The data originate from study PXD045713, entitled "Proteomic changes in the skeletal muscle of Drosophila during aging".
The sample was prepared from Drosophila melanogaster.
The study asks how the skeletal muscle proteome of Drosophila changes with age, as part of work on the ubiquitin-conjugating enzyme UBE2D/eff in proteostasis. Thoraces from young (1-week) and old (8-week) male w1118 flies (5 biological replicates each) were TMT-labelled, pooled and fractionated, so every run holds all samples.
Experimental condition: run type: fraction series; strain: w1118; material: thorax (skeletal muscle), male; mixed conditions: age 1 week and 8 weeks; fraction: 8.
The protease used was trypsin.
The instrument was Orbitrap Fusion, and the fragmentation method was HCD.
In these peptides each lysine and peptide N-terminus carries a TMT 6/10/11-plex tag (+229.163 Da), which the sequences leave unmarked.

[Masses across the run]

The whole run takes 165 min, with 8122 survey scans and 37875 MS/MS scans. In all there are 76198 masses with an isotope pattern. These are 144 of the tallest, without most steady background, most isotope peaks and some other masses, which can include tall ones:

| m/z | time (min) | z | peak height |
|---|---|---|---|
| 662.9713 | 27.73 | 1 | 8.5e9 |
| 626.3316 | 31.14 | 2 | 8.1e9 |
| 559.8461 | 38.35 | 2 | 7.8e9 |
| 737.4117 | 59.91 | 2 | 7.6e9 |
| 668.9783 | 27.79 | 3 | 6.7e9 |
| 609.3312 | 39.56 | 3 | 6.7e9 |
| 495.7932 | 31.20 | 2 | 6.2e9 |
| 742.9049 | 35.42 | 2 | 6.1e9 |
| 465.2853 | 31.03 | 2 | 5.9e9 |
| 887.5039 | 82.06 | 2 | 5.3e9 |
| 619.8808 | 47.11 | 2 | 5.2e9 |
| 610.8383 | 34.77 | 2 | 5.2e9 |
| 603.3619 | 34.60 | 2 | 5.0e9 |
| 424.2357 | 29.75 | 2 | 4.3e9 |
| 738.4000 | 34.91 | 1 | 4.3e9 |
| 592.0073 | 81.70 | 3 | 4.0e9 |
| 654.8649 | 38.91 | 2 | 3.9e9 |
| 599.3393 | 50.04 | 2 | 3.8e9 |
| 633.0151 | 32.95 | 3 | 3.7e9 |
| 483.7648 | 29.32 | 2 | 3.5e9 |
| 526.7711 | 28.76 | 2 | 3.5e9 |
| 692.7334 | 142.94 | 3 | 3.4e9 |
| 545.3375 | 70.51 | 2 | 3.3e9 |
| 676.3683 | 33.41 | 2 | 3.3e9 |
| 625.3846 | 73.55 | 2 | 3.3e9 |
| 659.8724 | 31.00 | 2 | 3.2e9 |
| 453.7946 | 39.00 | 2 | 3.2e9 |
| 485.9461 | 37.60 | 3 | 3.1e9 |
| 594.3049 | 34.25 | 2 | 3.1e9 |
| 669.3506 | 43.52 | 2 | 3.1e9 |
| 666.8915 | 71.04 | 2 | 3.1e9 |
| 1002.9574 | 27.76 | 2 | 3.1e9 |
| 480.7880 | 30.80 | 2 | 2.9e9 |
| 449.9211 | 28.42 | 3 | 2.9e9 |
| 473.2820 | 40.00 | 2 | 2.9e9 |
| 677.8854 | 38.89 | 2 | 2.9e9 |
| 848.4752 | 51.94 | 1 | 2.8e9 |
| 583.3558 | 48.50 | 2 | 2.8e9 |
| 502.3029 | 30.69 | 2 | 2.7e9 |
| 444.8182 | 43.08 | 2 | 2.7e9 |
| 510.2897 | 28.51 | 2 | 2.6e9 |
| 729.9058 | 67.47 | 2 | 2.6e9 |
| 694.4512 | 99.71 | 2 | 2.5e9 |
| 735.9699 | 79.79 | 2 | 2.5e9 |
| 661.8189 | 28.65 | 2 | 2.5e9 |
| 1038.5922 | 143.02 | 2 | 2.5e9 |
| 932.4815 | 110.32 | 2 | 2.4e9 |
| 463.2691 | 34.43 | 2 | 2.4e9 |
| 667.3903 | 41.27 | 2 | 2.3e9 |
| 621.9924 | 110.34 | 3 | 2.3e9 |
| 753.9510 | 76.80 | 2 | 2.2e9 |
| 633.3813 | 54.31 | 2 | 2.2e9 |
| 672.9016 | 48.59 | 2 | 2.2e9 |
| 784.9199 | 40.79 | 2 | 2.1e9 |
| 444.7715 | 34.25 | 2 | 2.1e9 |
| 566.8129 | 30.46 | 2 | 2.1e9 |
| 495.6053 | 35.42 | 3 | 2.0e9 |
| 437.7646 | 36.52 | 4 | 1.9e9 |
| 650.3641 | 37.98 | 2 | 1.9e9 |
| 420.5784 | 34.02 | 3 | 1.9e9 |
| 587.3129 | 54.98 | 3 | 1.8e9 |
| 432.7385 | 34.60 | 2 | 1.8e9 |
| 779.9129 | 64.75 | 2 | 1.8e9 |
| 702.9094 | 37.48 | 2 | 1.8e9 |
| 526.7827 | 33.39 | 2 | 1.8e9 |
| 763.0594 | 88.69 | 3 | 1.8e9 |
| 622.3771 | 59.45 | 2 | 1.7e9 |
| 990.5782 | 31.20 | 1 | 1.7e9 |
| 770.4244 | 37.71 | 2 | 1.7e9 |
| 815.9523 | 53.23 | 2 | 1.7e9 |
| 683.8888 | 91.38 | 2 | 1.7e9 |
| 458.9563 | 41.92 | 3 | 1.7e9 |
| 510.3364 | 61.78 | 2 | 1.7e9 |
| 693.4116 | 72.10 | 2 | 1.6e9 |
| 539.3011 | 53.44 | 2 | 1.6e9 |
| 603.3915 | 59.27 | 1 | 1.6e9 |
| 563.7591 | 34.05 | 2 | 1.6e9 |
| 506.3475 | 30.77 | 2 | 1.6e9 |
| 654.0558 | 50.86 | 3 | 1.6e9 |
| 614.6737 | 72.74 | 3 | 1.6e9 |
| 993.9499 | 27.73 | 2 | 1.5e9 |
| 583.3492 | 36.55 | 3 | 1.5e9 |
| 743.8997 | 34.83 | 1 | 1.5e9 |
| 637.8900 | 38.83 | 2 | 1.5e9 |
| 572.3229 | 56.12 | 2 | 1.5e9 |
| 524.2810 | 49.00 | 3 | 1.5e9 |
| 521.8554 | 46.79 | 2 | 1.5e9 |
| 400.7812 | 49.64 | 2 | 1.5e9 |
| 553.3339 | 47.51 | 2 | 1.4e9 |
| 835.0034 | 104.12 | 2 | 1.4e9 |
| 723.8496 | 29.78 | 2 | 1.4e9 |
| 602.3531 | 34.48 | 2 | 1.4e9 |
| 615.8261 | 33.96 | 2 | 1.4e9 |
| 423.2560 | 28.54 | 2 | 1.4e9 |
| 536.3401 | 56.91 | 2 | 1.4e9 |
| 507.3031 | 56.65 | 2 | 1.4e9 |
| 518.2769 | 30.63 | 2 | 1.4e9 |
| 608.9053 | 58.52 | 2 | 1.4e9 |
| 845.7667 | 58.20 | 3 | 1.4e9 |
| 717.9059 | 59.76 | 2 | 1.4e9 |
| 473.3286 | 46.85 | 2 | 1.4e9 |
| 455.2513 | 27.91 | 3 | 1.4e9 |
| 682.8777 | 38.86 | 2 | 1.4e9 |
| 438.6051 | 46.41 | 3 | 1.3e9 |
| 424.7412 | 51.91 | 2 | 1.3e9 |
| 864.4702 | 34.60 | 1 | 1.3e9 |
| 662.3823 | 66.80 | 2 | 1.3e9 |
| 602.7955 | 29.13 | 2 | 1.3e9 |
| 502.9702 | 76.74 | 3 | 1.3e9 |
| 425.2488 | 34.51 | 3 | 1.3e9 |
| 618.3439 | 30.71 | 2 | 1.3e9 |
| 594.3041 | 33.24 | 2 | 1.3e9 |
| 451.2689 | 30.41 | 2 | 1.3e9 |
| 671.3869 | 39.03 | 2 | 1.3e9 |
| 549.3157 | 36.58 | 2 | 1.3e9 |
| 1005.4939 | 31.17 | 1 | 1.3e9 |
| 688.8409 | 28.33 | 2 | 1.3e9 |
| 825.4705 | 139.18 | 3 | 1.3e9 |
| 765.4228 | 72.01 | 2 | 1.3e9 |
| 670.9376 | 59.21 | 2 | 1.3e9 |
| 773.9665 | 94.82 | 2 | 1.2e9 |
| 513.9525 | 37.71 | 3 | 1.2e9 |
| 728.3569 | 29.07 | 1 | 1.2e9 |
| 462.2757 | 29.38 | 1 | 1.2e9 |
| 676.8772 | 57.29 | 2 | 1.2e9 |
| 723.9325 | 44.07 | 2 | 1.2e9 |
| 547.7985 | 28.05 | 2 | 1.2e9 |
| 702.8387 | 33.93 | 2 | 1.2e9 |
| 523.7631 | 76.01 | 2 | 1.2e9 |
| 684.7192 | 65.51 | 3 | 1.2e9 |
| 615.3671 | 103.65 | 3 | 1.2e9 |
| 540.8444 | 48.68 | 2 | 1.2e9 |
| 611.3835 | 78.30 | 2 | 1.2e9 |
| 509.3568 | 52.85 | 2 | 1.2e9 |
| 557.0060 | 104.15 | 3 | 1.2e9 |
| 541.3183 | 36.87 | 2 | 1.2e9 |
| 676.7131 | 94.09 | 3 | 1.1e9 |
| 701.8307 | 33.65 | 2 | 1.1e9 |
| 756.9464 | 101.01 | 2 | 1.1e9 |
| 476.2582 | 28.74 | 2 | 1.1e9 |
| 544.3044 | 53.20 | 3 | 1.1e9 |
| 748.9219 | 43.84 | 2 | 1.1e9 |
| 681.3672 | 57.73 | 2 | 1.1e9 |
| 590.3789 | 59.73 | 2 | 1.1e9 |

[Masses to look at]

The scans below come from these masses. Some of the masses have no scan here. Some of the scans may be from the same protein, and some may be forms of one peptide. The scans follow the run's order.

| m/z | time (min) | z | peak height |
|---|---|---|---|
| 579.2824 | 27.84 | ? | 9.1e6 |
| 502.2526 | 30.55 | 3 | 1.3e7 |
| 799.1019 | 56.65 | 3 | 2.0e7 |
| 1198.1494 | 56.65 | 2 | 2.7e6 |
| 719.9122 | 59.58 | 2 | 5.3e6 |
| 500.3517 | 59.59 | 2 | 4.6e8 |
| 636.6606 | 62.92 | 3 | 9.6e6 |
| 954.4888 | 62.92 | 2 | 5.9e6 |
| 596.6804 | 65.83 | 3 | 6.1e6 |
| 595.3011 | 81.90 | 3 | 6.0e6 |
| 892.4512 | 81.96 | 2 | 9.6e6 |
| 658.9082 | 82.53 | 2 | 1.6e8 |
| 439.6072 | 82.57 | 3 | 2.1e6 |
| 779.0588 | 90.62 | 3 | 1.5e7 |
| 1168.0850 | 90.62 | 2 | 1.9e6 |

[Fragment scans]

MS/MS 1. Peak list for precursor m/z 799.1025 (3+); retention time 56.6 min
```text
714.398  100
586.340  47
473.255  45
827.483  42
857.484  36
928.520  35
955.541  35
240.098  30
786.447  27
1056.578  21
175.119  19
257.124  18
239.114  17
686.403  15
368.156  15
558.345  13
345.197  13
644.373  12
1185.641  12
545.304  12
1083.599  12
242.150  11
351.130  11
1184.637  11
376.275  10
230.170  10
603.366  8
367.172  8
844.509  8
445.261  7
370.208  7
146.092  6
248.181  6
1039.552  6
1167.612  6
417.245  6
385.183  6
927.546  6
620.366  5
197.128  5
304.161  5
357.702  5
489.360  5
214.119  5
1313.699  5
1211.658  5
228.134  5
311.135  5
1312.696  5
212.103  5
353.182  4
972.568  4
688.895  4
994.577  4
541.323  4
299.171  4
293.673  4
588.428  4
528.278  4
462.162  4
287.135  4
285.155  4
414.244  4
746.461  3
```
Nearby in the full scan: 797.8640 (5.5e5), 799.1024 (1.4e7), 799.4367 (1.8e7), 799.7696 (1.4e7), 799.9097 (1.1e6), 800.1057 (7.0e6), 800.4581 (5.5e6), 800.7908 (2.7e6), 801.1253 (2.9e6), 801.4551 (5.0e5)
Fragment assignments:
175.119 y1 +R
304.161 y2 +E
417.245 y3 +I
545.304 y4 +Q
644.373 y5 +V
786.447 y7 +AA
857.484 y8 +A
928.520 y9 +A
1056.578 y10 +Q
1184.637 y11 +Q
1312.696 y12 +Q
345.197 b1 +D
473.255 b2 +Q
586.340 b3 +L
714.398 b4 +Q
827.483 b5 +L
955.541 b6 +Q
1083.599 b7 +Q
1211.658 b8 +Q
287.135 y2-NH3
528.278 y4-NH3
1039.552 y10-NH3
1167.612 y11-NH3
445.261 a2
558.345 a3
686.403 a4
927.546 a6
214.119 int(AAA)
228.134 int(VQ)
242.150 int(QL)
257.124 int(QQ)
285.155 int(AAAA)
299.171 int(AVQ)
370.208 int(QLQ)
385.183 int(QQQ)
230.170 whole tag
1185.641 y11 isotope
1313.699 y12 isotope
Likeliest peptide: DQLQLQQQQQAAAAVQIER
Probability: 0.99
Source protein: Uncharacterized protein, isoform T (CG3950, M9PDW8)

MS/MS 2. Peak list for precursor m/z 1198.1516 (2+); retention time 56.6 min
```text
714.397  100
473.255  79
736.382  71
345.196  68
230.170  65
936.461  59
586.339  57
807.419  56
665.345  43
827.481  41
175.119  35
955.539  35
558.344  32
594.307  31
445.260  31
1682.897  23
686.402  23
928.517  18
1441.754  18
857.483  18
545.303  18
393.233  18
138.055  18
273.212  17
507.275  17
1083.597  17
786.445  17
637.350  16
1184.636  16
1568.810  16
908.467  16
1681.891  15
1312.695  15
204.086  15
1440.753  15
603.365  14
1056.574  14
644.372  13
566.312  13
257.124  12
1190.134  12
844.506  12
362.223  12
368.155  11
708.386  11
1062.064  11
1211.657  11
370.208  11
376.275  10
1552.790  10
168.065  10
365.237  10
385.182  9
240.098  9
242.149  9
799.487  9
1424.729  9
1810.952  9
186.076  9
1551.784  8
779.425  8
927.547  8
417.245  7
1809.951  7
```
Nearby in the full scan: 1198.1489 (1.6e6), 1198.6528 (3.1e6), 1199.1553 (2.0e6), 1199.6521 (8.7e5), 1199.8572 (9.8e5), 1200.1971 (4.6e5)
Same neutral mass as scan 1, at another charge and at about the same time. Shared peaks include that scan's y4, y5, y7, y8, y9, y10, y11 and y12.
Fragment assignments:
175.119 y1 +R
417.245 y3 +IE
545.303 y4 +Q
644.372 y5 +V
786.445 y7 +AA
857.483 y8 +A
928.517 y9 +A
1056.574 y10 +Q
1184.636 y11 +Q
1312.695 y12 +Q
1440.753 y13 +Q
1568.810 y14 +Q
1681.891 y15 +L
1809.951 y16 +Q
345.196 b1 +D
473.255 b2 +Q
586.339 b3 +L
714.397 b4 +Q
827.481 b5 +L
955.539 b6 +Q
1083.597 b7 +Q
1211.657 b8 +Q
1551.784 y14-NH3
445.260 a2
558.344 a3
686.402 a4
799.487 a5
927.547 a6
242.149 int(QL)
257.124 int(QQ)
370.208 int(QLQ)
385.182 int(QQQ)
230.170 whole tag
1441.754 y13 isotope
1552.790 y14-NH3 isotope
1682.897 y15 isotope
1810.952 y16 isotope
Likeliest peptide: DQLQLQQQQQAAAAVQIER
Probability: 0.99
Source protein: Uncharacterized protein, isoform T (CG3950, M9PDW8)

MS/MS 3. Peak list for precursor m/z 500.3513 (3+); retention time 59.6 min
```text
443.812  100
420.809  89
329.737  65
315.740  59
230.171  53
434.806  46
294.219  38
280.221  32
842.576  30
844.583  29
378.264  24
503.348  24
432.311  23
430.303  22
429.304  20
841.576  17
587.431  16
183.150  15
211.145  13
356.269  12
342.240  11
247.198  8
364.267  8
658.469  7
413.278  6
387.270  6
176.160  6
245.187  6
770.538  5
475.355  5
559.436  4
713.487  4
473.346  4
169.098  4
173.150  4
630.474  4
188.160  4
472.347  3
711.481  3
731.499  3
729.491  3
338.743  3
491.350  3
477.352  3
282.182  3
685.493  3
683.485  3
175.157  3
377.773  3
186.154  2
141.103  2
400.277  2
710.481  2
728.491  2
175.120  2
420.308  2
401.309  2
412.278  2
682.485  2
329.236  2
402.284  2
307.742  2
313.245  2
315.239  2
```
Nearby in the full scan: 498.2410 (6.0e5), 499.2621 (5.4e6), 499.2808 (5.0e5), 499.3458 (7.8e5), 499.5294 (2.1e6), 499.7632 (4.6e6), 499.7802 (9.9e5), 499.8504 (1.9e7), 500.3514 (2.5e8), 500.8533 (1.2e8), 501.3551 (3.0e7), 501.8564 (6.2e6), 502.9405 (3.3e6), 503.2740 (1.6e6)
Fragment assignments: -
Likeliest peptide: no reliable match

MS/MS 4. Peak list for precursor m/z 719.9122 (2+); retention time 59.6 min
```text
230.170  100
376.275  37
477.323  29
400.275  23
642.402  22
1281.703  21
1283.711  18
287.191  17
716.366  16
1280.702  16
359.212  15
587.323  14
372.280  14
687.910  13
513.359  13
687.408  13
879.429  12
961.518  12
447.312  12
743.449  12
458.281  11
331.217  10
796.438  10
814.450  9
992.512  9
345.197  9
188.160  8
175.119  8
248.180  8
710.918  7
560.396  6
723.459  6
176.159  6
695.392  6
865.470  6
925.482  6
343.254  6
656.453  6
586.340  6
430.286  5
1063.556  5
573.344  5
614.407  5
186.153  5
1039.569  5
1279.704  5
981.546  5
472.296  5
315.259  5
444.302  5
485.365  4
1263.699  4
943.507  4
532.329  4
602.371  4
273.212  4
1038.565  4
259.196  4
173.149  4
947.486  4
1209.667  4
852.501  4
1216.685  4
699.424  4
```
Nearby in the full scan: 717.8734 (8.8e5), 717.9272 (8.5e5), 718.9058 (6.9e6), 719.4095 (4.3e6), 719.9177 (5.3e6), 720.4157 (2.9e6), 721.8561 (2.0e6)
Fragment assignments:
376.275 y1 +K
447.312 y2 +A
560.396 y3 +L
723.459 y4 +Y
852.501 y5 +E
981.546 y6 +E
359.212 b1 +E
458.281 b2 +V
587.323 b3 +E
716.366 b4 +E
879.429 b5 +Y
992.512 b6 +L
1063.556 b7 +A
331.217 a1
430.286 a2
230.170 whole tag
Likeliest peptide: EVEEYLAK
Probability: 0.99
Source protein: GM24554p (CG1620-RA, D2NUG7)

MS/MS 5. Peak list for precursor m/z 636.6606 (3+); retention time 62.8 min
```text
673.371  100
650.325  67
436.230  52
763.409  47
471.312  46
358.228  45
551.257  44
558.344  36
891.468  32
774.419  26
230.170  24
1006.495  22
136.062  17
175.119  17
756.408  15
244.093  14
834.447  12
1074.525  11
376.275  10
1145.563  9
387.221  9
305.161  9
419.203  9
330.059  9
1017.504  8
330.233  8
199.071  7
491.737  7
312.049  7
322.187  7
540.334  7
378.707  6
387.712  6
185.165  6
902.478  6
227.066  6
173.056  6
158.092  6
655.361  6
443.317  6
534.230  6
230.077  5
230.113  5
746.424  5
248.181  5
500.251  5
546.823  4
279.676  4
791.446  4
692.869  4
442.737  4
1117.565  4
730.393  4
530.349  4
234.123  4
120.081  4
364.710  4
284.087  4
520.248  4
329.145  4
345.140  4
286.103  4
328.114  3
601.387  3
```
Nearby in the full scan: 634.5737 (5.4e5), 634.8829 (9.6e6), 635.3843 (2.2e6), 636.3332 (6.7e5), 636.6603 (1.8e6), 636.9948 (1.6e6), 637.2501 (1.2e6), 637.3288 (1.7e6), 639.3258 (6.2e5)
Fragment assignments:
175.119 y1 +R
322.187 y2 +F
436.230 y3 +N
551.257 y4 +D
650.325 y5 +V
763.409 y6 +L
834.447 y7 +A
891.468 y8 +G
1006.495 y9 +D
358.228 b1 +Q
471.312 b2 +L
558.344 b3 +S
673.371 b4 +D
774.419 b5 +T
902.478 b6 +Q
1017.504 b7 +D
1074.525 b8 +G
1145.563 b9 +A
158.092 y1-NH3
305.161 y2-NH3
419.203 y3-NH3
534.230 y4-NH3
540.334 b3-H2O
655.361 b4-H2O
756.408 b5-H2O
330.233 a1
443.317 a2
530.349 a3
746.424 a5
1117.565 a9
173.056 int(DG)
230.077 int(DN)
230.113 int(TQ)
244.093 int(QD)
329.145 int(VDN)
345.140 int(DTQ)
120.081 imm. F
230.170 whole tag
Likeliest peptide: QLSDTQDGALVDNFR
Probability: 0.99
Source protein: Carbonic anhydrase (CG6074-RA, H1UU99)

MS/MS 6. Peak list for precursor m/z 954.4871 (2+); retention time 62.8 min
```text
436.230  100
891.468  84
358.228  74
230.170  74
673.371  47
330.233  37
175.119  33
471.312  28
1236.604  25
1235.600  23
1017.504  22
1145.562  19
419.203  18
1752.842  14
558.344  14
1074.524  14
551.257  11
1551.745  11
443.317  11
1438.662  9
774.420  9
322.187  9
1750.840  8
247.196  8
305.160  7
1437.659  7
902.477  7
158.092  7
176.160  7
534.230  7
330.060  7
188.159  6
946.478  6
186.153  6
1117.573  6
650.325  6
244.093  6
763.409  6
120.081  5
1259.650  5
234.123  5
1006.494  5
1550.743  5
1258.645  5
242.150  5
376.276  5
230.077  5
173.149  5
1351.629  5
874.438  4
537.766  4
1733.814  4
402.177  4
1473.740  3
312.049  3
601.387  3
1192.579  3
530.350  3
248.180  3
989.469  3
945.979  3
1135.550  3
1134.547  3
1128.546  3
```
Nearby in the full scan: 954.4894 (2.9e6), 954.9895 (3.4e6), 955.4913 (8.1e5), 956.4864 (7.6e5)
Same neutral mass as scan 5, in a different charge state and at about the same time. Recurring here: that scan's y1, y2, y3, y4, y5, y6, y8 and y9.
Fragment assignments:
175.119 y1 +R
322.187 y2 +F
436.230 y3 +N
551.257 y4 +D
650.325 y5 +V
763.409 y6 +L
891.468 y8 +GA
1006.494 y9 +D
1134.547 y10 +Q
1235.600 y11 +T
1437.659 y13 +SD
1550.743 y14 +L
358.228 b1 +Q
471.312 b2 +L
558.344 b3 +S
673.371 b4 +D
774.420 b5 +T
902.477 b6 +Q
1017.504 b7 +D
1074.524 b8 +G
1145.562 b9 +A
1258.645 b10 +L
158.092 y1-NH3
305.160 y2-NH3
419.203 y3-NH3
534.230 y4-NH3
874.438 y8-NH3
989.469 y9-NH3
1128.546 b9-NH3
330.233 a1
443.317 a2
530.350 a3
1117.573 a9
945.979 precursor-NH3++
230.077 int(DN)
242.150 int(GAL)
244.093 int(QD)
120.081 imm. F
230.170 whole tag
946.478 precursor-NH3++ isotope
1135.550 y10 isotope
1236.604 y11 isotope
1259.650 b10 isotope
1438.662 y13 isotope
Likeliest peptide: QLSDTQDGALVDNFR
Probability: 0.99
Source protein: Carbonic anhydrase (CG6074-RA, H1UU99)

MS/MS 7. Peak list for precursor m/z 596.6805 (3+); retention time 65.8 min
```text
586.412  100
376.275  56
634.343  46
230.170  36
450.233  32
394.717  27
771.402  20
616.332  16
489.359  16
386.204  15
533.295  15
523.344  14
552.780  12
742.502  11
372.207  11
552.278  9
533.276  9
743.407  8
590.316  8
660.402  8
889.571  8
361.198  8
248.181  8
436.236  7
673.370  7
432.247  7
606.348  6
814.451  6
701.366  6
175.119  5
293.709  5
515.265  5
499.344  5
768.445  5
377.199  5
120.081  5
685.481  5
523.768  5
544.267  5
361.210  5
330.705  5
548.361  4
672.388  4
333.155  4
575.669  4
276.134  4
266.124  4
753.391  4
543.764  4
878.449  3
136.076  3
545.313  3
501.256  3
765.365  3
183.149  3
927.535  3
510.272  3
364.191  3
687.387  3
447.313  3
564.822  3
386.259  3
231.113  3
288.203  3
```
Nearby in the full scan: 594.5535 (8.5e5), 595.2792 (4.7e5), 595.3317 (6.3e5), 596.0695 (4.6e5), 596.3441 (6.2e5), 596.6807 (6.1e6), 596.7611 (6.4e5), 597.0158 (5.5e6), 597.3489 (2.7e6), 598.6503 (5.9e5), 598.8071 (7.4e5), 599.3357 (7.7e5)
Fragment assignments:
376.275 y1 +K
489.359 y2 +L
586.412 y3 +P
293.709 y3++
685.481 y4 +V
742.502 y5 +G
889.571 y6 +F
361.210 b1 +M
432.247 b2 +A
533.295 b3 +T
634.343 b4 +T
771.402 b5 +H
386.204 b5++
450.233 b6++ +Q
523.768 b7++ +F
552.278 b8++ +G
616.332 b4-H2O
753.391 b5-H2O
377.199 b5-H2O++
543.764 b8-NH3++
606.348 a4
743.407 a5
266.124 int(HQ)
276.134 int(QF)
333.155 int(QFG)
120.081 imm. F
230.170 whole tag
544.267 b8-NH3++ isotope
552.780 b8++ isotope
Likeliest peptide: MATTHQFGVPLK
Probability: 0.99
Source protein: Rho GTPase-activating protein 68F (RhoGAP68F, Q9VTU3)

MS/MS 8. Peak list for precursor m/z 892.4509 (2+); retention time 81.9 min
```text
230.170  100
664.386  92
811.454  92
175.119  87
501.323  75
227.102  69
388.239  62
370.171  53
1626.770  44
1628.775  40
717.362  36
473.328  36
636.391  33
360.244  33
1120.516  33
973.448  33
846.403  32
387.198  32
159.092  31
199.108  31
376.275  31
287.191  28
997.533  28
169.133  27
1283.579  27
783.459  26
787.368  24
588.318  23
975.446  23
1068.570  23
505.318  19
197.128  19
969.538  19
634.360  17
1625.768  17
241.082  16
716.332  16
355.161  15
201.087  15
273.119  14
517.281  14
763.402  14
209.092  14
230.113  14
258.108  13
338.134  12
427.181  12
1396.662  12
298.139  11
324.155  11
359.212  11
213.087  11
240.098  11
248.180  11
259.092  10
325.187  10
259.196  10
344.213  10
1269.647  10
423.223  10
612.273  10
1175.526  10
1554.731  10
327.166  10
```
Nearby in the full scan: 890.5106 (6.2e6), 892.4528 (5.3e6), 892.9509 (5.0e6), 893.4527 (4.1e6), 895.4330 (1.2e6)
Fragment assignments:
175.119 y1 +R
387.198 y3 +PD
716.332 y6 +SNQ
787.368 y7 +A
973.448 y8 +W
1120.516 y9 +F
1283.579 y10 +Y
1396.662 y11 +L
287.191 b1 +G
388.239 b2 +T
501.323 b3 +L
664.386 b4 +Y
811.454 b5 +F
997.533 b6 +W
1068.570 b7 +A
1269.647 b9 +SN
273.119 y2-NH3
370.171 y3-NH3
612.273 y5-NH3
259.196 a1
360.244 a2
473.328 a3
636.391 a4
783.459 a5
969.538 a6
213.087 int(PD)
159.092 imm. W
230.170 whole tag
Likeliest peptide: GTLYFWASNQPDR
Probability: 0.99
Source protein: IP07052p (CG15653, Q4V5K3)

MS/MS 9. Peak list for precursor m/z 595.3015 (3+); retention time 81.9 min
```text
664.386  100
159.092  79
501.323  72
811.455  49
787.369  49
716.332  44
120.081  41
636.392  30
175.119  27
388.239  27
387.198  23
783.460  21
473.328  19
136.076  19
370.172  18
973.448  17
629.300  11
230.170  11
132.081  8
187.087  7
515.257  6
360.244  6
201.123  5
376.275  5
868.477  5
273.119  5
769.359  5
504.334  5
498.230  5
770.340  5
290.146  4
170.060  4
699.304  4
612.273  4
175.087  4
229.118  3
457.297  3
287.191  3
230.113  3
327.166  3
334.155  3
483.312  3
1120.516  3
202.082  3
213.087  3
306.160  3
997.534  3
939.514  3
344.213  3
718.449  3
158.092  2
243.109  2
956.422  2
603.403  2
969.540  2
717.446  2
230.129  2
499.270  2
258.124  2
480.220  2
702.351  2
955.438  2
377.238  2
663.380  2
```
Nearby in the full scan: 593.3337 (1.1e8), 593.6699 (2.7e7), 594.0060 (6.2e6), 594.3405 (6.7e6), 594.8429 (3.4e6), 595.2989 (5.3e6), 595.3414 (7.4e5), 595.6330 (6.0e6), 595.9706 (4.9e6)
Same neutral mass as scan 8, at another charge and at about the same time. Shared peaks include scan 8's b5, b6, y1, y3, y6, y7, y8 and y9.
Fragment assignments:
175.119 y1 +R
290.146 y2 +D
387.198 y3 +P
515.257 y4 +Q
629.300 y5 +N
716.332 y6 +S
787.369 y7 +A
973.448 y8 +W
1120.516 y9 +F
287.191 b1 +G
388.239 b2 +T
501.323 b3 +L
664.386 b4 +Y
811.455 b5 +F
997.534 b6 +W
158.092 y1-NH3
273.119 y2-NH3
370.172 y3-NH3
498.230 y4-NH3
612.273 y5-NH3
699.304 y6-NH3
769.359 y7-H2O
770.340 y7-NH3
955.438 y8-H2O
956.422 y8-NH3
483.312 b3-H2O
360.244 a2
473.328 a3
636.392 a4
783.460 a5
969.540 a6
202.082 int(SN)
213.087 int(PD)
230.129 int(WA-CO)
243.109 int(NQ)
258.124 int(WA)
306.160 int(FW-CO)
334.155 int(FW)
120.081 imm. F
136.076 imm. Y
159.092 imm. W
230.170 whole tag
Likeliest peptide: GTLYFWASNQPDR
Probability: 0.99
Source protein: IP07052p (CG15653, Q4V5K3)

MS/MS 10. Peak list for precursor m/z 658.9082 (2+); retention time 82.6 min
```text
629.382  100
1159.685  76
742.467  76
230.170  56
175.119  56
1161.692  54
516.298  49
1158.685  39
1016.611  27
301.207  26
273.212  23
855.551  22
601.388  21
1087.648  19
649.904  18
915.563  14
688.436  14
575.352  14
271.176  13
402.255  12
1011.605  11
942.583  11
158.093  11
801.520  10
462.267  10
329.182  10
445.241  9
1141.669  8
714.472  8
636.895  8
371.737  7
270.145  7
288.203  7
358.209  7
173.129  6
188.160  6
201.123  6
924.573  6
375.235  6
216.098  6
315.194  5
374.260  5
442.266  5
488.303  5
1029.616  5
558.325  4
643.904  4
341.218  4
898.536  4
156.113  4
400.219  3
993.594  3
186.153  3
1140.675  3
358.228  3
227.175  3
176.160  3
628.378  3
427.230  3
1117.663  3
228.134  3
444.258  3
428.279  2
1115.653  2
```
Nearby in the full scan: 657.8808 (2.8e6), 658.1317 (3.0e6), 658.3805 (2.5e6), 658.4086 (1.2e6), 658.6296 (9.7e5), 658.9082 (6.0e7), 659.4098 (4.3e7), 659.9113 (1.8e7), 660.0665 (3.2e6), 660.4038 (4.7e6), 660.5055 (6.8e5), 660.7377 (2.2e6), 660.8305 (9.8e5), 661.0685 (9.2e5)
Fragment assignments:
175.119 y1 +R
288.203 y2 +L
375.235 y3 +S
462.267 y4 +S
575.352 y5 +I
688.436 y6 +I
801.520 y7 +L
915.563 y8 +N
1016.611 y9 +T
301.207 b1 +A
402.255 b2 +T
516.298 b3 +N
629.382 b4 +L
742.467 b5 +I
855.551 b6 +I
942.583 b7 +S
1029.616 b8 +S
158.093 y1-NH3
271.176 y2-NH3
358.209 y3-NH3
444.258 y4-H2O
445.241 y4-NH3
558.325 y5-NH3
898.536 y8-NH3
924.573 b7-H2O
1011.605 b8-H2O
273.212 a1
374.260 a2
488.303 a3
601.388 a4
714.472 a5
649.904 precursor-H2O++
173.129 int(IS-CO)
201.123 int(IS)
216.098 int(TN)
227.175 int(LI)
228.134 int(NL)
329.182 int(TNL)
341.218 int(NLI)
442.266 int(TNLI)
230.170 whole tag
Likeliest peptide: ATNLIISSLR
Probability: 0.99
Source protein: SD01848p (CPT2, Q8MQY1)

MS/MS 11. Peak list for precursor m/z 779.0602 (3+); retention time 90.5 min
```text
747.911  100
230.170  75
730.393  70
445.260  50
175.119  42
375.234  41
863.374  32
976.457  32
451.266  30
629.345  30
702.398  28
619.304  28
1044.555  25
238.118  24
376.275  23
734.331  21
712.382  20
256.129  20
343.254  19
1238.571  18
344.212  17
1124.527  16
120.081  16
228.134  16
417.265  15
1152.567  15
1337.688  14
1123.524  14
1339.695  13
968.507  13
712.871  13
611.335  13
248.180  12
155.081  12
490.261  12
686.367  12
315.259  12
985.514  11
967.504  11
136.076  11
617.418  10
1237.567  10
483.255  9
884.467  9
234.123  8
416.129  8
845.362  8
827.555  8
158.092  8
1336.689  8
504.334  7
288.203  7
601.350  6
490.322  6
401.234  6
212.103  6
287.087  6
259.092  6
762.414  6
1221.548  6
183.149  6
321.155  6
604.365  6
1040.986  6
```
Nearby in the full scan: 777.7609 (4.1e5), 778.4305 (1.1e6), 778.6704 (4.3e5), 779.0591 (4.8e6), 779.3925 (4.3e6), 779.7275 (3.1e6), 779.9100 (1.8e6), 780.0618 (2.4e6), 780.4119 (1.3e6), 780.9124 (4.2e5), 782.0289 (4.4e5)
Fragment assignments:
175.119 y1 +R
288.203 y2 +L
375.234 y3 +S
490.261 y4 +D
619.304 y5 +E
734.331 y6 +D
863.374 y7 +E
976.457 y8 +L
1123.524 y9 +F
1237.567 y10 +N
344.212 b1 +N
445.260 b2 +T
629.345 b4 +PS
730.393 b5 +T
884.467 b7 +PG
985.514 b8 +T
158.092 y1-NH3
845.362 y7-H2O
611.335 b4-H2O
712.382 b5-H2O
967.504 b8-H2O
417.265 a2
601.350 a4
702.398 a5
155.081 int(PG)
228.134 int(LN)
238.118 int(TPG-H2O)
256.129 int(TPG)
483.255 int(PGTLN)
120.081 imm. F
230.170 whole tag
968.507 b8-H2O isotope
1124.527 y9 isotope
Likeliest peptide: NTPSTPGTLNFLEDEDSLR
Probability: 0.99
Source protein: CG9649 protein (CG9649, A4V9W2)

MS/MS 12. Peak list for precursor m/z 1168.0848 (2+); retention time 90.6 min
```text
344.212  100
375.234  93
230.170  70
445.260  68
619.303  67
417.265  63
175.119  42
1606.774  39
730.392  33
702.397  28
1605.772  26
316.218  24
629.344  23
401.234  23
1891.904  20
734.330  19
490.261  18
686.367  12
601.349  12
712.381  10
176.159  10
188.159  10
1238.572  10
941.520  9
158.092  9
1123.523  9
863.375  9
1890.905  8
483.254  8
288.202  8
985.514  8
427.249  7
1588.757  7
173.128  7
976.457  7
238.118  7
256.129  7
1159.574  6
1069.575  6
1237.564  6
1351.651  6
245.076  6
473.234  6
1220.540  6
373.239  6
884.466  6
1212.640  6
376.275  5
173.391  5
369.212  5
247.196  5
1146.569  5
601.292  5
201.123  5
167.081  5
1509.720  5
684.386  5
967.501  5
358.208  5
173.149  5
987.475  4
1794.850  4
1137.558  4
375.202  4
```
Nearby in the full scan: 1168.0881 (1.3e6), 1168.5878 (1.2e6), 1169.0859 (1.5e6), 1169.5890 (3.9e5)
Same neutral mass as scan 11, at another charge and at about the same time. Shared peaks include that scan's y3, y4, y5, y6, y7, y8, y9 and y10.
Fragment assignments:
175.119 y1 +R
288.202 y2 +L
375.234 y3 +S
490.261 y4 +D
619.303 y5 +E
734.330 y6 +D
863.375 y7 +E
976.457 y8 +L
1123.523 y9 +F
1237.564 y10 +N
1605.772 y14
1890.905 y17 +PST
344.212 b1 +N
445.260 b2 +T
629.344 b4 +PS
730.392 b5 +T
884.466 b7 +PG
985.514 b8 +T
1212.640 b10 +LN
158.092 y1-NH3
358.208 y3-NH3
473.234 y4-NH3
601.292 y5-H2O
1220.540 y10-NH3
1588.757 y14-NH3
987.475 y18-H2O++
427.249 b2-H2O
712.381 b5-H2O
967.501 b8-H2O
316.218 a1
417.265 a2
601.349 a4
702.397 a5
1159.574 precursor-NH3++
173.128 int(SL-CO)
201.123 int(SL)
238.118 int(TPG-H2O)
245.076 int(ED)
256.129 int(TPG)
369.212 int(PGTL)
375.202 int(LNF)
483.254 int(PGTLN)
230.170 whole tag
1238.572 y10 isotope
1606.774 y14 isotope
Likeliest peptide: NTPSTPGTLNFLEDEDSLR
Probability: 0.99
Source protein: CG9649 protein (CG9649, A4V9W2)

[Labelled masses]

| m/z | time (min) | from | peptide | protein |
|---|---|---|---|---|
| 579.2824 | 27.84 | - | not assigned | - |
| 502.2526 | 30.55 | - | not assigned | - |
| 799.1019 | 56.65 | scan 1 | DQLQLQQQQQAAAAVQIER | Uncharacterized protein, isoform T (M9PDW8) |
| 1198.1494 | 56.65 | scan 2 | DQLQLQQQQQAAAAVQIER | Uncharacterized protein, isoform T (M9PDW8) |
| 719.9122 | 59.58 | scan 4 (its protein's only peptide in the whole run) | EVEEYLAK | GM24554p (D2NUG7) (rests on one peptide) |
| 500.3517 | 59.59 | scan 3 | not assigned | - |
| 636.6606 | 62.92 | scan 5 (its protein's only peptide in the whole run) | QLSDTQDGALVDNFR | Carbonic anhydrase (H1UU99) (rests on one peptide) |
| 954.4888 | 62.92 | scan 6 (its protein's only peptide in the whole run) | QLSDTQDGALVDNFR | Carbonic anhydrase (H1UU99) (rests on one peptide) |
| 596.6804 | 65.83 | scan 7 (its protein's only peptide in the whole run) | MATTHQFGVPLK | RhoGAP68F (rests on one peptide) |
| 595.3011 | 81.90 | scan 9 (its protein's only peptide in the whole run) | GTLYFWASNQPDR | IP07052p (Q4V5K3) (rests on one peptide) |
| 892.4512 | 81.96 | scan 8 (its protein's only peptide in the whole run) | GTLYFWASNQPDR | IP07052p (Q4V5K3) (rests on one peptide) |
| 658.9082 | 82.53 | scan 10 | ATNLIISSLR | CPT2 |
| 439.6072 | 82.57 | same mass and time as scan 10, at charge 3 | ATNLIISSLR | CPT2 |
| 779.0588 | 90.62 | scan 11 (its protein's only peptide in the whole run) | NTPSTPGTLNFLEDEDSLR | CG9649 protein (A4V9W2) (rests on one peptide) |
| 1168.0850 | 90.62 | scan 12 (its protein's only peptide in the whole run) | NTPSTPGTLNFLEDEDSLR | CG9649 protein (A4V9W2) (rests on one peptide) |